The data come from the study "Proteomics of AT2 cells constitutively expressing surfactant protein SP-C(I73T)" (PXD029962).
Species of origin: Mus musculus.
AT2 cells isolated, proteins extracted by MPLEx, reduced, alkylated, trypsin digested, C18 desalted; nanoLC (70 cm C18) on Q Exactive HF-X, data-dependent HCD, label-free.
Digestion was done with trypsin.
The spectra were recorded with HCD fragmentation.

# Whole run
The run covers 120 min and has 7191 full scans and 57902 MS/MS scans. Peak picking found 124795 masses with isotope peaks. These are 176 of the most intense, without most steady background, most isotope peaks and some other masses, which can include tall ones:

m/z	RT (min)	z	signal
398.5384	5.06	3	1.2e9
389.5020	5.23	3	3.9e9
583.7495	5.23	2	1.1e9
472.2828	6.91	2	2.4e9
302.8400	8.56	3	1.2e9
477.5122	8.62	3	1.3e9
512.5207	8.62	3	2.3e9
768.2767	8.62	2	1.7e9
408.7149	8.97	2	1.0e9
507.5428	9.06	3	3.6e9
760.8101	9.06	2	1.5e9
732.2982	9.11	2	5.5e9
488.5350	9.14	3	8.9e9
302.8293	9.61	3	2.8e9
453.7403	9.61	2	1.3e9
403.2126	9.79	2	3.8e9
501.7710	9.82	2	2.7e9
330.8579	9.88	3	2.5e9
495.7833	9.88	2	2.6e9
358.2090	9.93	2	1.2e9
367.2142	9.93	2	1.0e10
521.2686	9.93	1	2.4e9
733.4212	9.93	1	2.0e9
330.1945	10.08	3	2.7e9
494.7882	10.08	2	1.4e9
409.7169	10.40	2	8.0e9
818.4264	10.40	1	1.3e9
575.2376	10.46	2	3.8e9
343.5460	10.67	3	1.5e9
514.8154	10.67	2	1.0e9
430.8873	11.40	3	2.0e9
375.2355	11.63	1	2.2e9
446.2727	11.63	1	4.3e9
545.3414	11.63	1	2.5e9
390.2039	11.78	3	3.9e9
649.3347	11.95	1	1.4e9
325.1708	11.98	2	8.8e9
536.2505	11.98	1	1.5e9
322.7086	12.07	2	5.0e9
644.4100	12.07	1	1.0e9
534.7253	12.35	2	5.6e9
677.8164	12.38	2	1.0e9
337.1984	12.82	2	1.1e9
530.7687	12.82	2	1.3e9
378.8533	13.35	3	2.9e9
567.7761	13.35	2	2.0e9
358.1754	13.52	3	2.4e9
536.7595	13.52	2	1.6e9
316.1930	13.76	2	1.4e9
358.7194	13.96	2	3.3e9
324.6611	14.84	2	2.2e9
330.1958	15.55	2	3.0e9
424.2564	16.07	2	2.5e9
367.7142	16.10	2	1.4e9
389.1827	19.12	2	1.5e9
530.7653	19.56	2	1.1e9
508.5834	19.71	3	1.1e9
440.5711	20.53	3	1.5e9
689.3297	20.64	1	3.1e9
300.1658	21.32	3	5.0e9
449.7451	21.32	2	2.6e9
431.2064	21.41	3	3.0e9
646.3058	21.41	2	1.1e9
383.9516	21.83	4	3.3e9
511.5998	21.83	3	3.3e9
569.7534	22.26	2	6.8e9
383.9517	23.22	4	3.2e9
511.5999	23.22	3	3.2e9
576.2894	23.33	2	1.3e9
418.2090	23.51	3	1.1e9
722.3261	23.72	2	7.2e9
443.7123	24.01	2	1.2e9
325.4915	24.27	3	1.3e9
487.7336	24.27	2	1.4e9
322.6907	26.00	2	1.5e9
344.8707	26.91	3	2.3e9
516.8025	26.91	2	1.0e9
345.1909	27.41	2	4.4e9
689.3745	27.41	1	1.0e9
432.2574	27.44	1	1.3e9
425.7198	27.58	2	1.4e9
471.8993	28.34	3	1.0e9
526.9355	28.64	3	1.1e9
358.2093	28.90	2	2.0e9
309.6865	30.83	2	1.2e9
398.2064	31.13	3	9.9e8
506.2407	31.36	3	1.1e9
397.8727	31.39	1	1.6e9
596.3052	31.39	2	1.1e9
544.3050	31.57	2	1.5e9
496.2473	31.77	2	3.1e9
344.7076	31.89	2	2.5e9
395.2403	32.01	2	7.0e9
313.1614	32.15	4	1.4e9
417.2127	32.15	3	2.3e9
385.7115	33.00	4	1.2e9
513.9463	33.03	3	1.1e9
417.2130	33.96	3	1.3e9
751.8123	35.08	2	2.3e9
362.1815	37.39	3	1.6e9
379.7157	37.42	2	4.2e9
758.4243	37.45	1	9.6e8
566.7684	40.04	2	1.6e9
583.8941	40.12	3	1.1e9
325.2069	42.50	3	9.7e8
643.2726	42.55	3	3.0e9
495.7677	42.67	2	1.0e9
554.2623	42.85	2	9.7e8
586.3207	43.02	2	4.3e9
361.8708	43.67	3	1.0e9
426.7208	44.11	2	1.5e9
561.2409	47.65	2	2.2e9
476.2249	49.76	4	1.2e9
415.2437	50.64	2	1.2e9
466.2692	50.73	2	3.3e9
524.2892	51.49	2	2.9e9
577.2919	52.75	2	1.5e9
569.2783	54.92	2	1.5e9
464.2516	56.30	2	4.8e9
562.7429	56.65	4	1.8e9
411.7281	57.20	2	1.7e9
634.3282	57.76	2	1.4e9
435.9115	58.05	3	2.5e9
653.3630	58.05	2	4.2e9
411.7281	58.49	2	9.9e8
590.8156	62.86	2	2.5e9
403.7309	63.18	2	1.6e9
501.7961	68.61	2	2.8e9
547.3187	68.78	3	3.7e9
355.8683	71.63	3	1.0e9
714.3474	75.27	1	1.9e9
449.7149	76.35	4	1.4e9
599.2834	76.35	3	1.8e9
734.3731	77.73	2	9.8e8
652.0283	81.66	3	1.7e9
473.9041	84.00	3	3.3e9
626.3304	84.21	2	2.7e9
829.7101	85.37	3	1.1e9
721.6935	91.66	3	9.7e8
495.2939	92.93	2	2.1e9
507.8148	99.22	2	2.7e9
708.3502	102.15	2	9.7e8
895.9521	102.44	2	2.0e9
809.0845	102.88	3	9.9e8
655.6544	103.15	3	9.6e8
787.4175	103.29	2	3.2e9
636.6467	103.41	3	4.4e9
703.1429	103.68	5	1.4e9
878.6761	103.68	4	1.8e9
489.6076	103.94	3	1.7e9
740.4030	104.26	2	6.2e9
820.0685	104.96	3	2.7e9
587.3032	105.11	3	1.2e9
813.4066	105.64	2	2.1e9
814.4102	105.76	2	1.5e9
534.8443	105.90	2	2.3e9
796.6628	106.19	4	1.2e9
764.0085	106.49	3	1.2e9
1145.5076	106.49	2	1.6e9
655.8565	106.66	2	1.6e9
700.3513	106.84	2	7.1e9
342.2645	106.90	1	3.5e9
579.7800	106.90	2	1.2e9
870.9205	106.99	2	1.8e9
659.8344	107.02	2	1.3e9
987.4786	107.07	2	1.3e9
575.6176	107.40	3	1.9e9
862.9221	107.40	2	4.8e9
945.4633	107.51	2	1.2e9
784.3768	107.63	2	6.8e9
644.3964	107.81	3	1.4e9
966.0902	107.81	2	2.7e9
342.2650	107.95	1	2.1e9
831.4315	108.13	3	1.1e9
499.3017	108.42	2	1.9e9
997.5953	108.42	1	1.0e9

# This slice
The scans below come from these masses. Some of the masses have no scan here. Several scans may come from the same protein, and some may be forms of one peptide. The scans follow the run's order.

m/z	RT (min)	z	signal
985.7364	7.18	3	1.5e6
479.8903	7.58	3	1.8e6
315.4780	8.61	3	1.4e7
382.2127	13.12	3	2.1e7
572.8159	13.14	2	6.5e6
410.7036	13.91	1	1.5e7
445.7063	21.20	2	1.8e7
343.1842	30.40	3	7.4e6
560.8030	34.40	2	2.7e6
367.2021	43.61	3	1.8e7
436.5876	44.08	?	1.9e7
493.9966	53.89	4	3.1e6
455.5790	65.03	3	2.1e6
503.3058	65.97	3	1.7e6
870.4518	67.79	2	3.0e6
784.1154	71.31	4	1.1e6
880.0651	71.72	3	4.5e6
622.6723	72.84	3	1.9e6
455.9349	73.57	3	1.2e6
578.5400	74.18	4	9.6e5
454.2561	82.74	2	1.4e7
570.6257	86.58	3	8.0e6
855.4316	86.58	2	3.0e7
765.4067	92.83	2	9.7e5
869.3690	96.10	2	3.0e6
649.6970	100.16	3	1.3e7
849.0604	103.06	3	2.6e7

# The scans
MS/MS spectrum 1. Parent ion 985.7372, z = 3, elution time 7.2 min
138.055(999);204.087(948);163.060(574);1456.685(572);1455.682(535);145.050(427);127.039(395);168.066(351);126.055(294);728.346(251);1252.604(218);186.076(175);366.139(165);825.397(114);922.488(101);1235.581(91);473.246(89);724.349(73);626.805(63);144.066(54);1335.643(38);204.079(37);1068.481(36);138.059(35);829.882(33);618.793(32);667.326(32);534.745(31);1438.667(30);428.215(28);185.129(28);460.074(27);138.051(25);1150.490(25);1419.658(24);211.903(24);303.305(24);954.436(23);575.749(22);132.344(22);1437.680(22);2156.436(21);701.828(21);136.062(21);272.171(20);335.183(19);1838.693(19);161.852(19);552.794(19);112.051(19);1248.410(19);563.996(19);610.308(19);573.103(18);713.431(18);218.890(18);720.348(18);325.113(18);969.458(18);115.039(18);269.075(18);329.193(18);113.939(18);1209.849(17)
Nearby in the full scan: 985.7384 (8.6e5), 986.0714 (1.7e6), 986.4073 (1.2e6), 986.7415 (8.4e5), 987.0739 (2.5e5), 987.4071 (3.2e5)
Fragment matches: 138.055 is oxonium HexNAc fragment; 144.066 is oxonium HexNAc fragment; 168.066 is oxonium HexNAc-2H2O; 185.129 is b_2; 186.076 is oxonium HexNAc-H2O; 204.087 is oxonium HexNAc; 272.171 is y_2; 329.193 is y_3; 366.139 is oxonium HexHexNAc; 428.215 is b_4; 473.246 is y_5; 534.745 is y_11²⁺; 610.308 is y_6; 626.805 is Y0²⁺; 667.326 is y_7; 724.349 is y_8; 728.346 is Y1²⁺; 825.397 is y_9; 829.882 is Y2²⁺; 954.436 is y_10; 1068.481 is y_11; 1252.604 is Y0; 1455.682 is Y1; 1456.685 is Y1 iso1
Candidate sequences: {"IAN(HexNAc2Hex8)ETGGHGSGPR": "probable"}
From: Beta-glucuronidase (Gusb, P12265)

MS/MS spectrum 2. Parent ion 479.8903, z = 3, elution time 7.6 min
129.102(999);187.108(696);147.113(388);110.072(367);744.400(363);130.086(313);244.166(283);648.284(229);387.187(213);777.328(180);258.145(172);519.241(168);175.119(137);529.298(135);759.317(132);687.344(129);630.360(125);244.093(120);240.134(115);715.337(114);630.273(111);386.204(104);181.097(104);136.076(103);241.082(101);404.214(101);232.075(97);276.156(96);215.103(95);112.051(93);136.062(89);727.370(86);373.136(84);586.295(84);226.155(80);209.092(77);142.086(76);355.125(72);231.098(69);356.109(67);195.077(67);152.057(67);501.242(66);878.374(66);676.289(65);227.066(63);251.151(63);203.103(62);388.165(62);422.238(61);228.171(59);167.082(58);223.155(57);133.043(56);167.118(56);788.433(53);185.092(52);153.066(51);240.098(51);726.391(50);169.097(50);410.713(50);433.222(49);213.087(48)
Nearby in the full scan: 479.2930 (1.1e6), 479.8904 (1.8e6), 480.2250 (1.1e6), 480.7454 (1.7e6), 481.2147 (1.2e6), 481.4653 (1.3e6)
Fragment matches: 129.102 is y_1-H2O; 130.086 is y_1-NH3; 133.043 is immonium C(cam); 147.113 is y_1; 228.171 is b_2; 258.145 is y_2-H2O; 276.156 is y_2; 355.125 is int(EDQ-H2O); 373.136 is int(EDQ); 386.204 is y_3-H2O; 387.187 is y_3-NH3; 404.214 is y_3; 519.241 is y_4; 630.273 is y_5-H2O; 648.284 is y_5; 759.317 is y_6-H2O; 777.328 is y_6; 878.374 is y_7
Candidate sequences: {"VKAC(cam)TTEEDQEK": "confident"}
From: GMP synthase [glutamine-hydrolyzing] (Gmps, Q3THK7)

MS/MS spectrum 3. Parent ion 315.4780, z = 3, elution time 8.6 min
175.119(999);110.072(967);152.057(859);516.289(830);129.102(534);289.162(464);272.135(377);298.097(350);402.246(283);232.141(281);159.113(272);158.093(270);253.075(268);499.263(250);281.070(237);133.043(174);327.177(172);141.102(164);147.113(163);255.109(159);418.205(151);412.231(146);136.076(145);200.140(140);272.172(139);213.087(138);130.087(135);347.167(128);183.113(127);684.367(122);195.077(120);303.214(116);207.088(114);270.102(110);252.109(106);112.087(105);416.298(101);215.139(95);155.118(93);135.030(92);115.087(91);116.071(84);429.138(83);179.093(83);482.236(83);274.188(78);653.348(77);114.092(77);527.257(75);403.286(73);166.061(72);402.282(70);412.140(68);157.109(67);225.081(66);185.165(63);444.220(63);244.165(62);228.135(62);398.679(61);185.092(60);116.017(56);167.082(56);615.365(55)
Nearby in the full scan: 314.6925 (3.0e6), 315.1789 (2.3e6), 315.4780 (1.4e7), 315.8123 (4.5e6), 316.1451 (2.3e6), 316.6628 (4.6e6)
Fragment matches: 110.072 is immonium H; 112.087 is immonium R-NH3; 133.043 is immonium C(cam); 157.109 is y_1-H2O; 158.093 is y_1-NH3; 175.119 is y_1; 272.135 is y_2-NH3; 289.162 is y_2; 327.177 is y_5²⁺; 398.679 is y_6-NH3²⁺; 402.246 is y_3; 412.140 is int(C(cam)HN); 429.138 is b_3; 499.263 is y_4-NH3; 516.289 is y_4; 653.348 is y_5
Candidate sequences: {"MC(cam)HNINR": "confident"}
From: GMP synthase [glutamine-hydrolyzing] (Gmps, Q3THK7)

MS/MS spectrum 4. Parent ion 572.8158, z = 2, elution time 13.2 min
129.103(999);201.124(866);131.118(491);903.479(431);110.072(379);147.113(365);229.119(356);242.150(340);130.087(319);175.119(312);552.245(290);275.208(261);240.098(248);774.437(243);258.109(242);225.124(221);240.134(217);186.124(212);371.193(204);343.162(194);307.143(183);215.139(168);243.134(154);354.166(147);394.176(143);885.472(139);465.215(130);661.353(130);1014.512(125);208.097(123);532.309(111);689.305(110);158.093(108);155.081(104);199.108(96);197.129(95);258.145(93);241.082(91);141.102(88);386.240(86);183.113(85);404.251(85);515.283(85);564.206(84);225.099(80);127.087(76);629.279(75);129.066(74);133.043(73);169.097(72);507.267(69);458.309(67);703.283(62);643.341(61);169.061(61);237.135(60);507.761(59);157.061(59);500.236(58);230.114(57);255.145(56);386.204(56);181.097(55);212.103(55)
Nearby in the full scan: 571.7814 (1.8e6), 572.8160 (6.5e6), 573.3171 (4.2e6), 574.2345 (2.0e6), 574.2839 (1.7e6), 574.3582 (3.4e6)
Fragment matches: 129.103 is y_1-H2O; 130.087 is y_1-NH3; 147.113 is y_1; 225.124 is b_2-NH3; 242.150 is b_2; 258.145 is y_4-NH3²⁺; 275.208 is y_2; 354.166 is b_3-NH3; 371.193 is b_3; 386.204 is int(QEK); 386.240 is y_3-H2O; 404.251 is y_3; 500.236 is int(QELE); 507.267 is y_8-H2O²⁺; 507.761 is y_8-NH3²⁺; 515.283 is y_4-NH3; 532.309 is y_4; 643.341 is y_5-H2O; 661.353 is y_5; 774.437 is y_6; 885.472 is y_7-H2O; 903.479 is y_7; 1014.512 is y_8-NH3
Candidate sequences: {"LQELEQEKK": "confident"}
From: LIM domain only 7 (Lmo7, F6VG99)

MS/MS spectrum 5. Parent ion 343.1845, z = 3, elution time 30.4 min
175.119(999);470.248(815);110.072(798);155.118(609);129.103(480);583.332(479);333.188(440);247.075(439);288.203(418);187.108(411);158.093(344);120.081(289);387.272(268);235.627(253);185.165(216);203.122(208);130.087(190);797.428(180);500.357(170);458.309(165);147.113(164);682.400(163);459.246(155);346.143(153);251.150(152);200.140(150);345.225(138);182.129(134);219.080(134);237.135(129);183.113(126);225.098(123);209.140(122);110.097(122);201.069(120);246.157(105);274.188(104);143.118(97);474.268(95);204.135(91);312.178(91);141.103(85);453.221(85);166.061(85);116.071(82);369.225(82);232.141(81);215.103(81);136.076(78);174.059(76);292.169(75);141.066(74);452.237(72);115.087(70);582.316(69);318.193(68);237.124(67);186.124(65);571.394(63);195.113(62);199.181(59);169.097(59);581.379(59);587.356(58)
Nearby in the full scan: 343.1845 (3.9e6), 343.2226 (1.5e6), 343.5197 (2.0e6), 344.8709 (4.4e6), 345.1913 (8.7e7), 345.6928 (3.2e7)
Fragment matches: 110.072 is immonium H; 158.093 is y_1-NH3; 175.119 is y_1; 187.108 is int(DV-CO); 203.122 is a_2; 215.103 is int(DV); 219.080 is int(MD-CO); 225.098 is int(HS); 235.627 is y_4²⁺; 246.157 is y_2; 247.075 is int(MD); 251.150 is int(IH); 292.169 is y_5²⁺; 333.188 is y_3; 346.143 is b_3; 452.237 is y_4-H2O; 453.221 is y_4-NH3; 470.248 is y_4; 583.332 is y_5; 682.400 is y_6; 797.428 is y_7
Candidate sequences: {"VMDVIHSAR": "confident"}
From: CDP-diacylglycerol--glycerol-3-phosphate 3-phosphatidyltransferase, mitochondrial (Pgs1, Q8BHF7)

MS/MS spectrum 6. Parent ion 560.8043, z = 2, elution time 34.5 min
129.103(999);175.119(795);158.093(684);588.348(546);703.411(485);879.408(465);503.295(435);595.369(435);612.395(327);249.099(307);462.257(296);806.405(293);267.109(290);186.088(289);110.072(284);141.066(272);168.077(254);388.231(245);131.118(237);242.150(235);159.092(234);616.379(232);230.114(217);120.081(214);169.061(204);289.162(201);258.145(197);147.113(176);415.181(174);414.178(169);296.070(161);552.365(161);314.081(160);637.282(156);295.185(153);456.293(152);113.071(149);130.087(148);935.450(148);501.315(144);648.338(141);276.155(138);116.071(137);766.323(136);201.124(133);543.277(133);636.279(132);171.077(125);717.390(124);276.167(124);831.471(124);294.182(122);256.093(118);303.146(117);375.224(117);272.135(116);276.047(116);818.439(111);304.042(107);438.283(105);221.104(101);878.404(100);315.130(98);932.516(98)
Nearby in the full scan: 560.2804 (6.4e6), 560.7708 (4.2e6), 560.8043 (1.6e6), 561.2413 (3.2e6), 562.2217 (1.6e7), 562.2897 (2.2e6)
Fragment matches: 158.093 is y_1-NH3; 171.077 is b_2-H2O; 175.119 is y_1; 258.145 is int(SLG); 503.295 is y_5; 616.379 is y_6; 703.411 is y_7; 831.471 is y_8; 932.516 is y_9
Candidate sequences: {"TSTQSLGLTGR": "confident"}
From: WD repeat-containing protein 90 (Wdr90, Q6ZPG2)
Further peaks fit a co-eluting peptide: NAEGTWSVEK (2+, m/z 560.77): 147.113 is y_1; 186.088 is b_2; 276.155 is y_2; 315.130 is b_3; 375.224 is y_3; 462.257 is y_4; 648.338 is y_5; 806.405 is y_7; 935.450 is y_8

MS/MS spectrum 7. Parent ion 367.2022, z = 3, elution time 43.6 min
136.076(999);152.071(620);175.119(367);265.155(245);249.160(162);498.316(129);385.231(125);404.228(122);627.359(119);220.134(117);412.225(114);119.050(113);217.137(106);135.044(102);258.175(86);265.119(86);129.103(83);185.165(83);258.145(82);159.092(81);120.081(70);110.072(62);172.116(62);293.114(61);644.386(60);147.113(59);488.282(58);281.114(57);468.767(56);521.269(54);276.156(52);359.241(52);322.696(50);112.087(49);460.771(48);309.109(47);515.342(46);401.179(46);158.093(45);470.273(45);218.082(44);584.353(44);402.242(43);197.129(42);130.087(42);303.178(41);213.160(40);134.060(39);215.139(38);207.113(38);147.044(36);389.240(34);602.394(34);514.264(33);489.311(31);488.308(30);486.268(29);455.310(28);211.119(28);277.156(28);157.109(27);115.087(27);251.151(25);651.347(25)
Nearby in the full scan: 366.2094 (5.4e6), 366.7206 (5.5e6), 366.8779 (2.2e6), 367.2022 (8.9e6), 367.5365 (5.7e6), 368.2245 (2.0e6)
Fragment matches: 110.072 is immonium H; 112.087 is immonium R-NH3; 129.103 is y_1-H2O; 130.087 is y_1-NH3; 147.113 is y_1; 258.145 is b_2; 276.156 is y_2; 514.264 is y_4
Candidate sequences: {"KERTAHTEK": "likely", "RYKHTHEK as its M+1 isotope": "unlikely"}
Different peptides fit this precursor.
From: Uncharacterized protein (4932430I15Rik, Q3V0B0), if the peptide is right

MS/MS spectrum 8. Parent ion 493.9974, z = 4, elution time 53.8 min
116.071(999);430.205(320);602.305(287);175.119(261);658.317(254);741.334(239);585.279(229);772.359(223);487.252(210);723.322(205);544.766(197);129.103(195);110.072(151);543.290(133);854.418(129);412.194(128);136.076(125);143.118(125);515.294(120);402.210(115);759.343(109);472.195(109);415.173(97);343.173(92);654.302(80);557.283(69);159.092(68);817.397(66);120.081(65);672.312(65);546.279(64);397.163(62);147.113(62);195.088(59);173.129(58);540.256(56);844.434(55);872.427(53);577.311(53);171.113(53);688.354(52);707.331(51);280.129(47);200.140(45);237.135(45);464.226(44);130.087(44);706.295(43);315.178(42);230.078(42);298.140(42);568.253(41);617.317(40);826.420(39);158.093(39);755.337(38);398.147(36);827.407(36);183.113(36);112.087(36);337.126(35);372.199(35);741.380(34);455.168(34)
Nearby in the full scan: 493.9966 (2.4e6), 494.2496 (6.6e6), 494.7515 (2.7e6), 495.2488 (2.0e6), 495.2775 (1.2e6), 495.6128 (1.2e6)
Fragment matches: 112.087 is immonium R-NH3; 158.093 is y_1-NH3; 159.092 is immonium W; 175.119 is y_1; 315.178 is a_3; 343.173 is b_3; 372.199 is int(SQR); 402.210 is a_4; 412.194 is b_4-H2O; 430.205 is b_4; 487.252 is y_8²⁺; 515.294 is a_5; 543.290 is b_5; 544.766 is y_9²⁺; 585.279 is y_5-NH3; 602.305 is y_5; 658.317 is b_6; 707.331 is y_12-NH3²⁺; 741.380 is y_6-NH3; 755.337 is b_7-NH3; 772.359 is b_7
Candidate sequences: {"RGESLDNLDSQRPGSWR": "confident"}
From: LIM domain only 7 (Lmo7, F6VG99)
Further peaks fit a co-eluting peptide: YNHGLSSLP (2+, m/z 494.25): 116.071 is y_1; 415.173 is b_3; 472.195 is b_4; 672.312 is b_6; 759.343 is b_7; 872.427 is b_8

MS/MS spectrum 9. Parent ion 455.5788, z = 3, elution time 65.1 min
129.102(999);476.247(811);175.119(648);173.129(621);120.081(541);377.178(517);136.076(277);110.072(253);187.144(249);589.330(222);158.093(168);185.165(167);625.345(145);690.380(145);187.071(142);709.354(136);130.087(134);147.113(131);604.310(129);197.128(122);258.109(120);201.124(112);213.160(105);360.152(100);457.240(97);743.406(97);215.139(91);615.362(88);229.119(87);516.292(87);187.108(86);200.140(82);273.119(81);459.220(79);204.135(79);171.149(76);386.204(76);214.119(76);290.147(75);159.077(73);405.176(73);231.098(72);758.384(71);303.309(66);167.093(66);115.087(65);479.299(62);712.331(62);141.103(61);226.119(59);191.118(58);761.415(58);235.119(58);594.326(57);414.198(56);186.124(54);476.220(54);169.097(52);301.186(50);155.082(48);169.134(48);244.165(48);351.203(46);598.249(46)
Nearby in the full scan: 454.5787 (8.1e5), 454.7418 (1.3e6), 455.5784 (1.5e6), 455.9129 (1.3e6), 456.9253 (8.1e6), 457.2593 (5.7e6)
Fragment matches: 120.081 is immonium F; 158.093 is y_1-NH3; 159.077 is int(DA-CO); 169.097 is int(VS-H2O); 175.119 is y_1; 185.165 is int(LV-CO); 187.071 is int(DA); 187.108 is int(VS); 187.144 is int(TL-CO); 197.128 is int(TL-H2O); 200.140 is b_2; 213.160 is int(LV); 215.139 is int(TL); 258.109 is int(DAA); 273.119 is y_2-NH3; 290.147 is y_2; 360.152 is y_3-NH3; 377.178 is y_3; 386.204 is b_4; 405.176 is int(DAAF); 457.240 is b_5; 459.220 is y_4-NH3; 476.247 is y_4; 589.330 is y_5; 604.310 is b_6; 690.380 is y_6; 743.406 is y_7-H2O; 758.384 is b_8-H2O; 761.415 is y_7
Candidate sequences: {"AKDAAFATLVSDR": "confident"}
From: Nuclear pore complex protein Nup85 (Nup85, Q8R480)

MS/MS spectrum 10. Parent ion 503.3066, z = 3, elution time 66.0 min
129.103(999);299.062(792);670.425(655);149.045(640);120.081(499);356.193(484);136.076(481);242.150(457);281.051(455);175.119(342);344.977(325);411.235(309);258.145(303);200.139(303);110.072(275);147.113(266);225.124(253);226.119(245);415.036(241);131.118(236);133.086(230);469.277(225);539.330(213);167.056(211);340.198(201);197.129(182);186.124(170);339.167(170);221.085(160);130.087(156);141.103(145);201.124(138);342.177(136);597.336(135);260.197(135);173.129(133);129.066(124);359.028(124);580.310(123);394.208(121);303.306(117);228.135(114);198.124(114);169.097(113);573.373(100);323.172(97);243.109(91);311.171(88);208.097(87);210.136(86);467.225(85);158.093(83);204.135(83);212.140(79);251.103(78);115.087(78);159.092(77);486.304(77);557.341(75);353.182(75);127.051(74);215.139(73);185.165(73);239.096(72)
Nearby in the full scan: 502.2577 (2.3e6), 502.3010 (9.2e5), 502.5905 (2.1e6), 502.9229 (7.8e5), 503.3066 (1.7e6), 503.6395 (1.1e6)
Fragment matches: 225.124 is b_2-NH3; 242.150 is b_2; 260.197 is y_2; 339.167 is b_3-NH3; 356.193 is b_3; 469.277 is b_4; 573.373 is y_5; 580.310 is b_5-NH3; 597.336 is b_5; 670.425 is y_6
Candidate sequences: {"LQNLQLQPGK(cam)AKL": "likely", "LQNLQLQPGKAK(cam)L": "unlikely"}
Same sequence; the site is what is uncertain.
From: Sterol carrier protein 2 (Scp2, P32020), if the peptide is right

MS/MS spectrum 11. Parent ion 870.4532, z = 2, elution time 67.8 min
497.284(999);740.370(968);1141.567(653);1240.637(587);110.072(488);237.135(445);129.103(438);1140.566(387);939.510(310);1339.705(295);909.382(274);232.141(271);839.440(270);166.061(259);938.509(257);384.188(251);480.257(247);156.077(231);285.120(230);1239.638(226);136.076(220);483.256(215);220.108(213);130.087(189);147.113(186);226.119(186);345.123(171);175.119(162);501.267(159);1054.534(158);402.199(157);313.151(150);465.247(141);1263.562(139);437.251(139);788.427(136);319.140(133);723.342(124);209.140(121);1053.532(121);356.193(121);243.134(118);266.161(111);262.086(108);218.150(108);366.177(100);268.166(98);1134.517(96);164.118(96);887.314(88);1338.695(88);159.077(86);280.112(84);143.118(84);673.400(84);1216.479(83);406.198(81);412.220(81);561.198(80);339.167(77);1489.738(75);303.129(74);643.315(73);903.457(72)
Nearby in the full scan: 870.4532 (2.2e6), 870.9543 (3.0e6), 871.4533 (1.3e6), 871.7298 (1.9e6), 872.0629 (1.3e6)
Fragment matches: 159.077 is b_2; 175.119 is y_1; 226.119 is int(GPA); 232.141 is y_2; 285.120 is b_4-H2O; 303.129 is b_4; 384.188 is b_5-H2O; 402.199 is b_5; 483.256 is b_6-H2O; 501.267 is b_6; 643.315 is y_7; 723.342 is y_8-NH3; 740.370 is y_8; 839.440 is y_9; 938.509 is y_10; 1053.532 is y_11; 1054.534 is y_11 iso1; 1140.566 is y_12; 1239.638 is y_13; 1338.695 is y_14
Candidate sequences: {"ASGSVVVSDVVPGGPAEGR": "confident"}
From: a variant or close relative of Tight junction protein ZO-3 (Tjp3, Q9QXY1)

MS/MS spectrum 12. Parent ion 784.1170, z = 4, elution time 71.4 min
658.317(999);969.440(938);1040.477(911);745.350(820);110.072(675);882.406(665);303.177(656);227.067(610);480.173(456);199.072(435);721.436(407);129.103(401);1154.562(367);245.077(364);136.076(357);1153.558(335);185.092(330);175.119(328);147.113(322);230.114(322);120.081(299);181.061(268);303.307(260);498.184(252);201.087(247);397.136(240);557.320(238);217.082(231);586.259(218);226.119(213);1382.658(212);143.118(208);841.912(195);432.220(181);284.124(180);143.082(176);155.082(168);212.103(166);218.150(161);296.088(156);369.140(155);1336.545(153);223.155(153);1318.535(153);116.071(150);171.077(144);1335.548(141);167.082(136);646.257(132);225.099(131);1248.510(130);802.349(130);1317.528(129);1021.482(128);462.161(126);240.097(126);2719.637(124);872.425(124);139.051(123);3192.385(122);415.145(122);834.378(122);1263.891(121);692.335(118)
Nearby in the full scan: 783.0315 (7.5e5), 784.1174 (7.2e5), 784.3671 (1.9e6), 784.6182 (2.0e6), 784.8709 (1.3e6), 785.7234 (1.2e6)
Fragment matches: 110.072 is immonium H; 120.081 is immonium F; 167.082 is int(SP-H2O); 175.119 is y_1; 185.092 is int(SP); 201.087 is int(AE); 212.103 is int(TQ-H2O); 217.082 is a_2; 225.099 is int(SH); 227.067 is b_2-H2O; 230.114 is int(TQ); 245.077 is b_2; 303.177 is y_2; 415.145 is b_4-H2O; 432.220 is y_3; 658.317 is y_5; 745.350 is y_6; 882.406 is y_7; 969.440 is y_8; 1040.477 is y_9; 1153.558 is y_10; 1154.562 is y_10 iso1; 1248.510 is b_11-H2O; 1335.548 is b_12-H2O; 1336.545 is b_12-H2O iso1; 1382.658 is y_12
Candidate sequences: {"EDSTTFANREDSVVAETQLASHSPEEQR": "probable"}
From: LIM domain only 7 (Lmo7, F6VG99)

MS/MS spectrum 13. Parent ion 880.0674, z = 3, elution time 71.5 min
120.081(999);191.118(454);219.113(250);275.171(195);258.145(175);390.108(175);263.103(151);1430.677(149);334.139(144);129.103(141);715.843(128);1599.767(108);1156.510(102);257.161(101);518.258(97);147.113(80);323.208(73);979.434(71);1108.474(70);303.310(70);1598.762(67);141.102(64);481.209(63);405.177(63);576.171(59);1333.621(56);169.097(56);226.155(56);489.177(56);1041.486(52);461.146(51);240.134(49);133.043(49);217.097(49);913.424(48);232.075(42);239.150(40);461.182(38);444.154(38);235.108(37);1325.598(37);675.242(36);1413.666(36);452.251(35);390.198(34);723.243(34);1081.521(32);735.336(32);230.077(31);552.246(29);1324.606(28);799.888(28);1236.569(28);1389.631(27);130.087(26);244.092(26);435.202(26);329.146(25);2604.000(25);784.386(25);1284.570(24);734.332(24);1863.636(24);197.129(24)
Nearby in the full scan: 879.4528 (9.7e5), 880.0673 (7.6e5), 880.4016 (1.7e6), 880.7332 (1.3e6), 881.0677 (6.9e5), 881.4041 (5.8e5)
Fragment matches: 120.081 is immonium F; 129.103 is y_1-H2O; 130.087 is y_1-NH3; 133.043 is immonium C(cam); 141.102 is int(PA-CO); 147.113 is y_1; 169.097 is int(PA); 191.118 is a_2; 197.129 is int(VP); 219.113 is b_2; 226.155 is int(PK); 230.077 is int(ND); 232.075 is int(AC(cam)); 235.108 is int(FD-CO); 244.092 is int(DQ); 257.161 is y_2-H2O; 258.145 is y_2-NH3; 263.103 is int(FD); 275.171 is y_2; 323.208 is int(PPK); 329.146 is int(NDV); 334.139 is int(AFD); 390.108 is int(C(cam)ND); 390.198 is y_3; 405.177 is int(AFDA); 452.251 is int(PPKE); 461.146 is int(DAC(cam)N); 481.209 is b_4; 489.177 is int(C(cam)NDV); 518.258 is y_5; 552.246 is b_5; 715.843 is y_14²⁺; 734.332 is y_7; 799.888 is y_16²⁺; 979.434 is y_10; 1108.474 is y_11; 1236.569 is y_12; 1333.621 is y_13; 1430.677 is y_14; 1598.762 is y_16; 1599.767 is y_16 iso1
Candidate sequences: {"FAFDAC(cam)NDVPAPPKESSASEGADQK": "confident"}
From: Scaffold attachment factor B1 (Safb, D3YXK2) (or a close relative)

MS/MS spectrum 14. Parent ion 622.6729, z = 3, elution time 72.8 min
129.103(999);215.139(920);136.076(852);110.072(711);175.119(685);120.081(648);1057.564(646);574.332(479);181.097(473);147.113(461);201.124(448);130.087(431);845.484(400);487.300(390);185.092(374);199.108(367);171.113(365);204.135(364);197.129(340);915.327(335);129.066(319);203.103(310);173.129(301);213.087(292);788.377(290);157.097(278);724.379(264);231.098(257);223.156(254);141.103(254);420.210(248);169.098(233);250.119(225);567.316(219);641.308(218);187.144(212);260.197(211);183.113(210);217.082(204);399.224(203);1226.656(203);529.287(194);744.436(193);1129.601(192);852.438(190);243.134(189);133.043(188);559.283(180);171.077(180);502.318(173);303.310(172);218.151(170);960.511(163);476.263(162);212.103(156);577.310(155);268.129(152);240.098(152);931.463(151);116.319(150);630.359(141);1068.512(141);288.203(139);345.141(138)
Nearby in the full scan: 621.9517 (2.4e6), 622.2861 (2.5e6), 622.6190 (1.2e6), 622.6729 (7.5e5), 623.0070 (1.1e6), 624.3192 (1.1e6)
Fragment matches: 175.119 is y_1; 215.139 is a_2; 243.134 is b_2; 399.224 is int(PTLS); 487.300 is y_4; 529.287 is y_10²⁺; 567.316 is int(PTLSPA); 574.332 is y_5; 744.436 is y_7; 845.484 is y_8; 960.511 is y_9; 1057.564 is y_10
Candidate sequences: {"ELPTLSPAPDTGLSPSKR": "probable"}
From: Phosphatidylinositol 4-kinase beta (Pi4kb, Q8BKC8)

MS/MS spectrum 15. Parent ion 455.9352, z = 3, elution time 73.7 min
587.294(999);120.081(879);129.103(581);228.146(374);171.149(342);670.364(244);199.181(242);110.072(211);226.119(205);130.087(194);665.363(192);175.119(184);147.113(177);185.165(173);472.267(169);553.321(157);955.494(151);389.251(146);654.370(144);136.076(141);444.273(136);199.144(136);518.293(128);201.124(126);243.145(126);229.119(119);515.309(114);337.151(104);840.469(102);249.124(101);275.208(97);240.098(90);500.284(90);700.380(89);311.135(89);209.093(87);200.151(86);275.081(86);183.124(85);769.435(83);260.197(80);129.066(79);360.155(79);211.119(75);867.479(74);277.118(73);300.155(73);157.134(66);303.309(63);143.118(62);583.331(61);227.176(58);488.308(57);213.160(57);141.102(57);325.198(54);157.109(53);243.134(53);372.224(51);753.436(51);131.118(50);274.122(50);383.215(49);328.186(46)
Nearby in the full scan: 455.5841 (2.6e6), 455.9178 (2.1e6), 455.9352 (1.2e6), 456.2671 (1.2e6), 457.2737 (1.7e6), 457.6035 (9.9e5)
Fragment matches: 110.072 is immonium H; 157.109 is y_1-H2O; 171.149 is a_2; 175.119 is y_1; 199.144 is b_2; 372.224 is y_3-NH3; 389.251 is y_3; 583.331 is y_5; 670.364 is y_6; 769.435 is y_7; 955.494 is y_9
Candidate sequences: {"VVVLDAVSGHTLR": "confident"}
From: WD repeat-containing protein 90 (Wdr90, Q6ZPG2)
Further peaks fit a co-eluting peptide: RAPFDLFENKK (3+, m/z 455.58): 147.113 is y_1; 228.146 is b_2; 275.208 is y_2; 325.198 is b_3; 472.267 is b_4; 518.293 is y_4; 587.294 is b_5; 665.363 is y_5; 700.380 is b_6

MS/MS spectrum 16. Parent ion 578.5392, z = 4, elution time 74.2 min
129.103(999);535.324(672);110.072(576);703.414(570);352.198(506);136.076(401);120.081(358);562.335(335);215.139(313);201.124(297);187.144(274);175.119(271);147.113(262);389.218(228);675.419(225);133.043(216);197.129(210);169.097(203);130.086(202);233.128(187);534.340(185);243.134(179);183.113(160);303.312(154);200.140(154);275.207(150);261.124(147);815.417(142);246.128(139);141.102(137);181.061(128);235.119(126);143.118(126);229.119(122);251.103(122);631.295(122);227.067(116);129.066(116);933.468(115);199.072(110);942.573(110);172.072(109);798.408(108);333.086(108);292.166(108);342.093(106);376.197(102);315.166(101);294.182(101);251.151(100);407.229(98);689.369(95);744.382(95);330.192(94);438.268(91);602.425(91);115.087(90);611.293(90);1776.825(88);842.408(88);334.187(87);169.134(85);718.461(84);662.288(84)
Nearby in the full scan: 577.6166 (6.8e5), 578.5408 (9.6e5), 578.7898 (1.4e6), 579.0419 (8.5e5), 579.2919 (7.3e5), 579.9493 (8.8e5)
Fragment matches: 110.072 is immonium H; 129.103 is y_1-H2O; 130.086 is y_1-NH3; 133.043 is immonium C(cam); 136.076 is immonium Y; 141.102 is int(PA-CO); 147.113 is y_1; 169.097 is int(PA); 187.144 is a_2; 197.129 is b_2-H2O; 215.139 is b_2; 233.128 is int(PY-CO); 235.119 is int(HP); 243.134 is int(LE); 251.151 is int(LH); 261.124 is int(PY); 275.207 is y_2; 292.166 is int(YK); 333.086 is int(DGC(cam)); 334.187 is b_3-H2O; 352.198 is b_3; 389.218 is int(PYK); 438.268 is y_3; 534.340 is a_5; 535.324 is y_4; 562.335 is b_5; 675.419 is b_6; 703.414 is y_6; 933.468 is y_8; 1776.825 is b_16
Candidate sequences: {"TLHPLLEDGC(cam)IEDDPAPYKK": "confident"}
From: E3 ubiquitin-protein ligase RNF213 (Rnf213, E9Q555)

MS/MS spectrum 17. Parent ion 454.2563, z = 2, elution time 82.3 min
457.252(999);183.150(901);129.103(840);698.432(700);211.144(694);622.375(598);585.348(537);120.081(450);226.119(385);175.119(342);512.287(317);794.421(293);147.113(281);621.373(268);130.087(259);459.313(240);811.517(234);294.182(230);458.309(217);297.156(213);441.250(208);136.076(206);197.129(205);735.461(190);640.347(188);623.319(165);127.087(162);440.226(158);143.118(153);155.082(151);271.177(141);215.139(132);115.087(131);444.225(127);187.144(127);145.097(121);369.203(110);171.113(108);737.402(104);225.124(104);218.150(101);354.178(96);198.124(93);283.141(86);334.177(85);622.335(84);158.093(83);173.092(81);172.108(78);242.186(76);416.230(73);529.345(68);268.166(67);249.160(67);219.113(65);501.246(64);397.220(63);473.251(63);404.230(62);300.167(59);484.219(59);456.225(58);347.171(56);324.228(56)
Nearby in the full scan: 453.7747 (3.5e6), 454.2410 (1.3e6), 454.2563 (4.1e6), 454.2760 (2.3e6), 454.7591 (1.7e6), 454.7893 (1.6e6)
Fragment matches: 120.081 is immonium F; 129.103 is y_1-H2O; 130.087 is y_1-NH3; 143.118 is a_2; 147.113 is y_1; 171.113 is b_2; 268.166 is b_3; 283.141 is int(GPQ); 294.182 is y_2; 297.156 is int(PQA); 347.171 is int(QAF); 354.178 is int(GPQA); 369.203 is y_6²⁺; 441.250 is y_3; 444.225 is int(PQAF); 512.287 is y_4; 623.319 is y_5-NH3; 640.347 is y_5; 737.402 is y_6; 794.421 is y_7
Candidate sequences: {"LGPQAFFK": "confident"}
From: Mitochondrial dicarboxylate carrier (Slc25a10, Q9QZD8)

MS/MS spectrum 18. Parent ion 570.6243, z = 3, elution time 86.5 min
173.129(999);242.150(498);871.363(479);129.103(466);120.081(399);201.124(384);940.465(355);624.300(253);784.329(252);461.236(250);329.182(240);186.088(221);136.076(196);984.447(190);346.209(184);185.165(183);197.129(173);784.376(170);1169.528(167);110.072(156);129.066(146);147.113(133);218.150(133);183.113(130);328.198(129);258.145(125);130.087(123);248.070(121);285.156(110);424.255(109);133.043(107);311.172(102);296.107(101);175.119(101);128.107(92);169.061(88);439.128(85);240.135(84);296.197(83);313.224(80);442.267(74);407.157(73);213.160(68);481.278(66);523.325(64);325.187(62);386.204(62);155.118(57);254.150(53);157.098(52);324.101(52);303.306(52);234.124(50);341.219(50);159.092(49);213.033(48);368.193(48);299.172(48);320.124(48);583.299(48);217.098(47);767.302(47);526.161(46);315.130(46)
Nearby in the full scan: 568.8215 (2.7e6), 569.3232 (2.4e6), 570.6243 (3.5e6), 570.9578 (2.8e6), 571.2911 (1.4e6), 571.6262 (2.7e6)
Fragment matches: 129.066 is b_2; 129.103 is y_1-H2O; 130.087 is y_1-NH3; 133.043 is immonium C(cam); 136.076 is immonium Y; 147.113 is y_1; 157.098 is int(VG); 185.165 is int(LV-CO); 186.088 is int(GQ); 201.124 is y_2-NH3; 213.160 is int(LV); 218.150 is y_2; 240.135 is int(TVG-H2O); 242.150 is b_3; 248.070 is int(SC(cam)); 258.145 is int(TVG); 285.156 is int(VGQ); 296.107 is int(C(cam)Y-CO); 299.172 is int(GQL); 313.224 is a_4; 315.130 is int(DQA); 324.101 is int(C(cam)Y); 328.198 is y_3-H2O; 329.182 is y_3-NH3; 341.219 is b_4; 346.209 is y_3; 386.204 is int(TVGQ); 407.157 is int(YDQ); 424.255 is b_5-H2O; 439.128 is int(C(cam)YD); 442.267 is b_5; 461.236 is y_4; 523.325 is b_6-H2O; 526.161 is int(SC(cam)YD); 624.300 is y_5; 767.302 is y_6-NH3; 784.329 is y_6; 871.363 is y_7; 984.447 is y_8; 1169.528 is y_10
Candidate sequences: {"GALVTVGQLSC(cam)YDQAK": "confident"}
From: Mitochondrial dicarboxylate carrier (Slc25a10, Q9QZD8)

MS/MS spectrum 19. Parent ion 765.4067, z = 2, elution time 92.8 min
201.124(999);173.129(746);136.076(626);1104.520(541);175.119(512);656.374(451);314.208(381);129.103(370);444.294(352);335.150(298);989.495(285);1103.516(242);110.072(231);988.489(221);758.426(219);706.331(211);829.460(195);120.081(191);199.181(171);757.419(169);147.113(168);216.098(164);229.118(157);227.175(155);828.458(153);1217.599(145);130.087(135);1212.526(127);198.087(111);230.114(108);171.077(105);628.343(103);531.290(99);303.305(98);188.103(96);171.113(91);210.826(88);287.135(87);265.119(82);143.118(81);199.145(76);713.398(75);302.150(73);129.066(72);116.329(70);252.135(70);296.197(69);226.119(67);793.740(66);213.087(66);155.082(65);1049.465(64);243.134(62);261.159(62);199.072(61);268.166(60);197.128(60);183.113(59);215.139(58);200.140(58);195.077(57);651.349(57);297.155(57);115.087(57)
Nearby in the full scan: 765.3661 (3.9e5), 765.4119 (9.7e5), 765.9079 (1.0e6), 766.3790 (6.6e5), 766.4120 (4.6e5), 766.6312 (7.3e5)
Fragment matches: 173.129 is a_2; 175.119 is y_1; 183.113 is b_2-H2O; 201.124 is b_2; 296.197 is b_3-H2O; 314.208 is b_3; 444.294 is y_4; 656.374 is y_6; 757.419 is y_7; 828.458 is y_8; 988.489 is y_9; 1103.516 is y_10
Candidate sequences: {"SILLDC(cam)ATPDAVVR": "confident"}
From: E3 ubiquitin-protein ligase RNF213 (Rnf213, E9Q555)
Further peaks fit a co-eluting peptide: NTALETLHQNSITQVSIYEVDKQDC(cam)R (4+, m/z 766.38): 216.098 is b_2; 287.135 is b_3; 335.150 is y_2; 706.331 is y_5; 1049.465 is y_8; 1212.526 is y_9

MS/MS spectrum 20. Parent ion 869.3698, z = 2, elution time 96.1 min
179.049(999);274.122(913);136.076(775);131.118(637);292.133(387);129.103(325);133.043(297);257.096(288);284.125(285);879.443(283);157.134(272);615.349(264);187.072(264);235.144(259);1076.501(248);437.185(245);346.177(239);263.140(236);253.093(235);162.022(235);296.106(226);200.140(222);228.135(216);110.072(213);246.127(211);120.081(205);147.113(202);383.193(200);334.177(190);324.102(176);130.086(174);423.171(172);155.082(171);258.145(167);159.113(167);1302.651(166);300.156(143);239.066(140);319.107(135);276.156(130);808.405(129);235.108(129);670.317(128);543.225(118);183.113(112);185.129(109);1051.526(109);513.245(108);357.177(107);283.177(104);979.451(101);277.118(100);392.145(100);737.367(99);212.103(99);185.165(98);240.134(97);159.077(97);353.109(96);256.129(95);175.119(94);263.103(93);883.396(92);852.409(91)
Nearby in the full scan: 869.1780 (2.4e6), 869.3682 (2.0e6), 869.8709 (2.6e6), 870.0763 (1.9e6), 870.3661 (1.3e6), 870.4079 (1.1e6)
Fragment matches: no assignments
Candidate sequences: not identified

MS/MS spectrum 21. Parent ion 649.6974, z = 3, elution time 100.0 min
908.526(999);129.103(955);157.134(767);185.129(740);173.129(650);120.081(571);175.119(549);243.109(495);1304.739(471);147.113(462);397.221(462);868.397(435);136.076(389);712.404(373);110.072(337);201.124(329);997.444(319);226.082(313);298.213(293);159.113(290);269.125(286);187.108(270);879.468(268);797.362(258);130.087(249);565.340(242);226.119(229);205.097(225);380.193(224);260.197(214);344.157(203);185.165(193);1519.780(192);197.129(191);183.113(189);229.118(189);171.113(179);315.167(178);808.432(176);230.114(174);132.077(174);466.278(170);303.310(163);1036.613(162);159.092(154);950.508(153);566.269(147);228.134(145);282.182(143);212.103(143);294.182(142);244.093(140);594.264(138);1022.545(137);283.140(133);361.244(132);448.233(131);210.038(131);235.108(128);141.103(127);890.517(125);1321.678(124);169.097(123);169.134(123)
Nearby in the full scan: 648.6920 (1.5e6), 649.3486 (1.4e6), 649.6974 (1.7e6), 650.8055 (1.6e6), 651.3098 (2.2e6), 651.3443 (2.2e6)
Fragment matches: 120.081 is immonium F; 129.103 is y_1-H2O; 130.087 is y_1-NH3; 147.113 is y_1; 159.113 is a_2; 169.097 is b_2-H2O; 187.108 is b_2; 260.197 is y_2; 269.125 is int(PGN); 282.182 is b_3-H2O; 315.167 is int(SIN); 344.157 is int(NQT); 361.244 is y_3; 397.221 is int(PGNK); 565.340 is y_5; 712.404 is y_6; 890.517 is y_8-H2O; 908.526 is y_8; 1036.613 is y_9; 1304.739 is y_12
Candidate sequences: {"VSINQTPGNKPVFGFTIK": "confident"}
From: LIM domain only 7 (Lmo7, F6VG99)
Further peaks fit a co-eluting peptide: LAIALGDAVNHPTPMAAAANEVYKR (4+, m/z 649.10): 175.119 is y_1; 185.129 is b_2; 298.213 is b_3; 466.278 is y_3; 808.432 is y_6; 879.468 is y_7; 950.508 is y_8

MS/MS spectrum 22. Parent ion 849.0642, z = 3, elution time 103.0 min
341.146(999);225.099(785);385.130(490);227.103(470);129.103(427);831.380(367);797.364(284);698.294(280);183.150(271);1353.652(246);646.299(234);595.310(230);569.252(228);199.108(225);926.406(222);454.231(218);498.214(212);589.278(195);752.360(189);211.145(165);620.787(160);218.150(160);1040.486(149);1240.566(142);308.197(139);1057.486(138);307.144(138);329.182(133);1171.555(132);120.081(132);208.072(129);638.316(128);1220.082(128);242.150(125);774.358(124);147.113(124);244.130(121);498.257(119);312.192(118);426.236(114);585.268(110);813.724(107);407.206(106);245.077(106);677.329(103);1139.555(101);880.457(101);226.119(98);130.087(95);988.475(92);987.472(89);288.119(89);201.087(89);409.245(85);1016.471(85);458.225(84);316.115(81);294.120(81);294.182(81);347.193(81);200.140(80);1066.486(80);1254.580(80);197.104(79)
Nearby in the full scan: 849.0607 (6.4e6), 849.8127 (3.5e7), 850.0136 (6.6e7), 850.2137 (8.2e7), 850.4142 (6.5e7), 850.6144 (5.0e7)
Fragment matches: 129.103 is y_1-H2O; 130.087 is y_1-NH3; 147.113 is y_1; 242.150 is b_2; 307.144 is y_2; 585.268 is y_14-H2O²⁺; 589.278 is y_6; 646.299 is y_7; 774.358 is y_9; 831.380 is y_10; 987.472 is y_12; 988.475 is y_12 iso1
Candidate sequences: {"LQEALDAEMLEDEAGVGGAGPGGAC(cam)K": "probable"}
From: Heterogeneous nuclear ribonucleoprotein U-like protein 2 (Hnrnpul2, Q00PI9)

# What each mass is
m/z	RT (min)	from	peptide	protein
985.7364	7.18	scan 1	IAN(HexNAc2Hex8)ETGGHGSGPR	Gusb
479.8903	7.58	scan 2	VKAC(cam)TTEEDQEK	Gmps
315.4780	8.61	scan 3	MC(cam)HNINR	Gmps
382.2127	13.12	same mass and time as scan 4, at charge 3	LQELEQEKK	Lmo7
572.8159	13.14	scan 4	LQELEQEKK	Lmo7
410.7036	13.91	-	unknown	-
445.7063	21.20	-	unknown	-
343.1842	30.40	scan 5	VMDVIHSAR	Pgs1
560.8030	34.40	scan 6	TSTQSLGLTGR	Wdr90
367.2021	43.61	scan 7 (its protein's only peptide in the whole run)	KERTAHTEK (uncertain)	Uncharacterized protein (Q3V0B0), if the peptide is right (rests on one peptide)
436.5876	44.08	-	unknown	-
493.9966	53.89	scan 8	RGESLDNLDSQRPGSWR	Lmo7
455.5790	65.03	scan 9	AKDAAFATLVSDR	Nup85
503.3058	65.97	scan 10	LQNLQLQPGK(cam)AKL (uncertain)	Scp2, if the peptide is right
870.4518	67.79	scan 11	ASGSVVVSDVVPGGPAEGR	a variant or close relative of Tjp3
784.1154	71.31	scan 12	EDSTTFANREDSVVAETQLASHSPEEQR	Lmo7
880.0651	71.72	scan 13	FAFDAC(cam)NDVPAPPKESSASEGADQK	Safb (or a close relative)
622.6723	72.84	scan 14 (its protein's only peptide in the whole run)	ELPTLSPAPDTGLSPSKR	Pi4kb (rests on one peptide)
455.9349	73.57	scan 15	VVVLDAVSGHTLR	Wdr90
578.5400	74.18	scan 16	TLHPLLEDGC(cam)IEDDPAPYKK	Rnf213
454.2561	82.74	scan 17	LGPQAFFK	Slc25a10
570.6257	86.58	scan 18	GALVTVGQLSC(cam)YDQAK	Slc25a10
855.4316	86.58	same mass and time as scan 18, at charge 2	GALVTVGQLSC(cam)YDQAK	Slc25a10
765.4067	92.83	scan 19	SILLDC(cam)ATPDAVVR	Rnf213
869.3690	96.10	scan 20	unknown	-
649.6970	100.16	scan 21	VSINQTPGNKPVFGFTIK	Lmo7
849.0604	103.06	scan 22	LQEALDAEMLEDEAGVGGAGPGGAC(cam)K	Hnrnpul2

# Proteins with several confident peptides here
- Scans 2 and 3: 2 peptides of GMP synthase [glutamine-hydrolyzing] (Gmps, Q3THK7). These scans cover residues 486-497 and 553-559 of its 693 residues.
- Scans 4, 8, 12 and 21: 4 peptides of LIM domain only 7 (Lmo7, F6VG99). These scans cover residues 669-696, 915-932, 1237-1245 and 1435-1451 of its 1604 residues.
- Scans 6 and 15: 2 peptides of WD repeat-containing protein 90 (Wdr90, Q6ZPG2). These scans cover residues 118-128 and 971-983 of its 1874 residues.
- Scans 16 and 19: 2 peptides of E3 ubiquitin-protein ligase RNF213 (Rnf213, E9Q555). These scans cover residues 2820-2839 and 3215-3228 of its 5148 residues.
- Scans 17 and 18: 2 peptides of Mitochondrial dicarboxylate carrier (Slc25a10, Q9QZD8). These scans cover residues 170-185 and 246-253 of its 287 residues.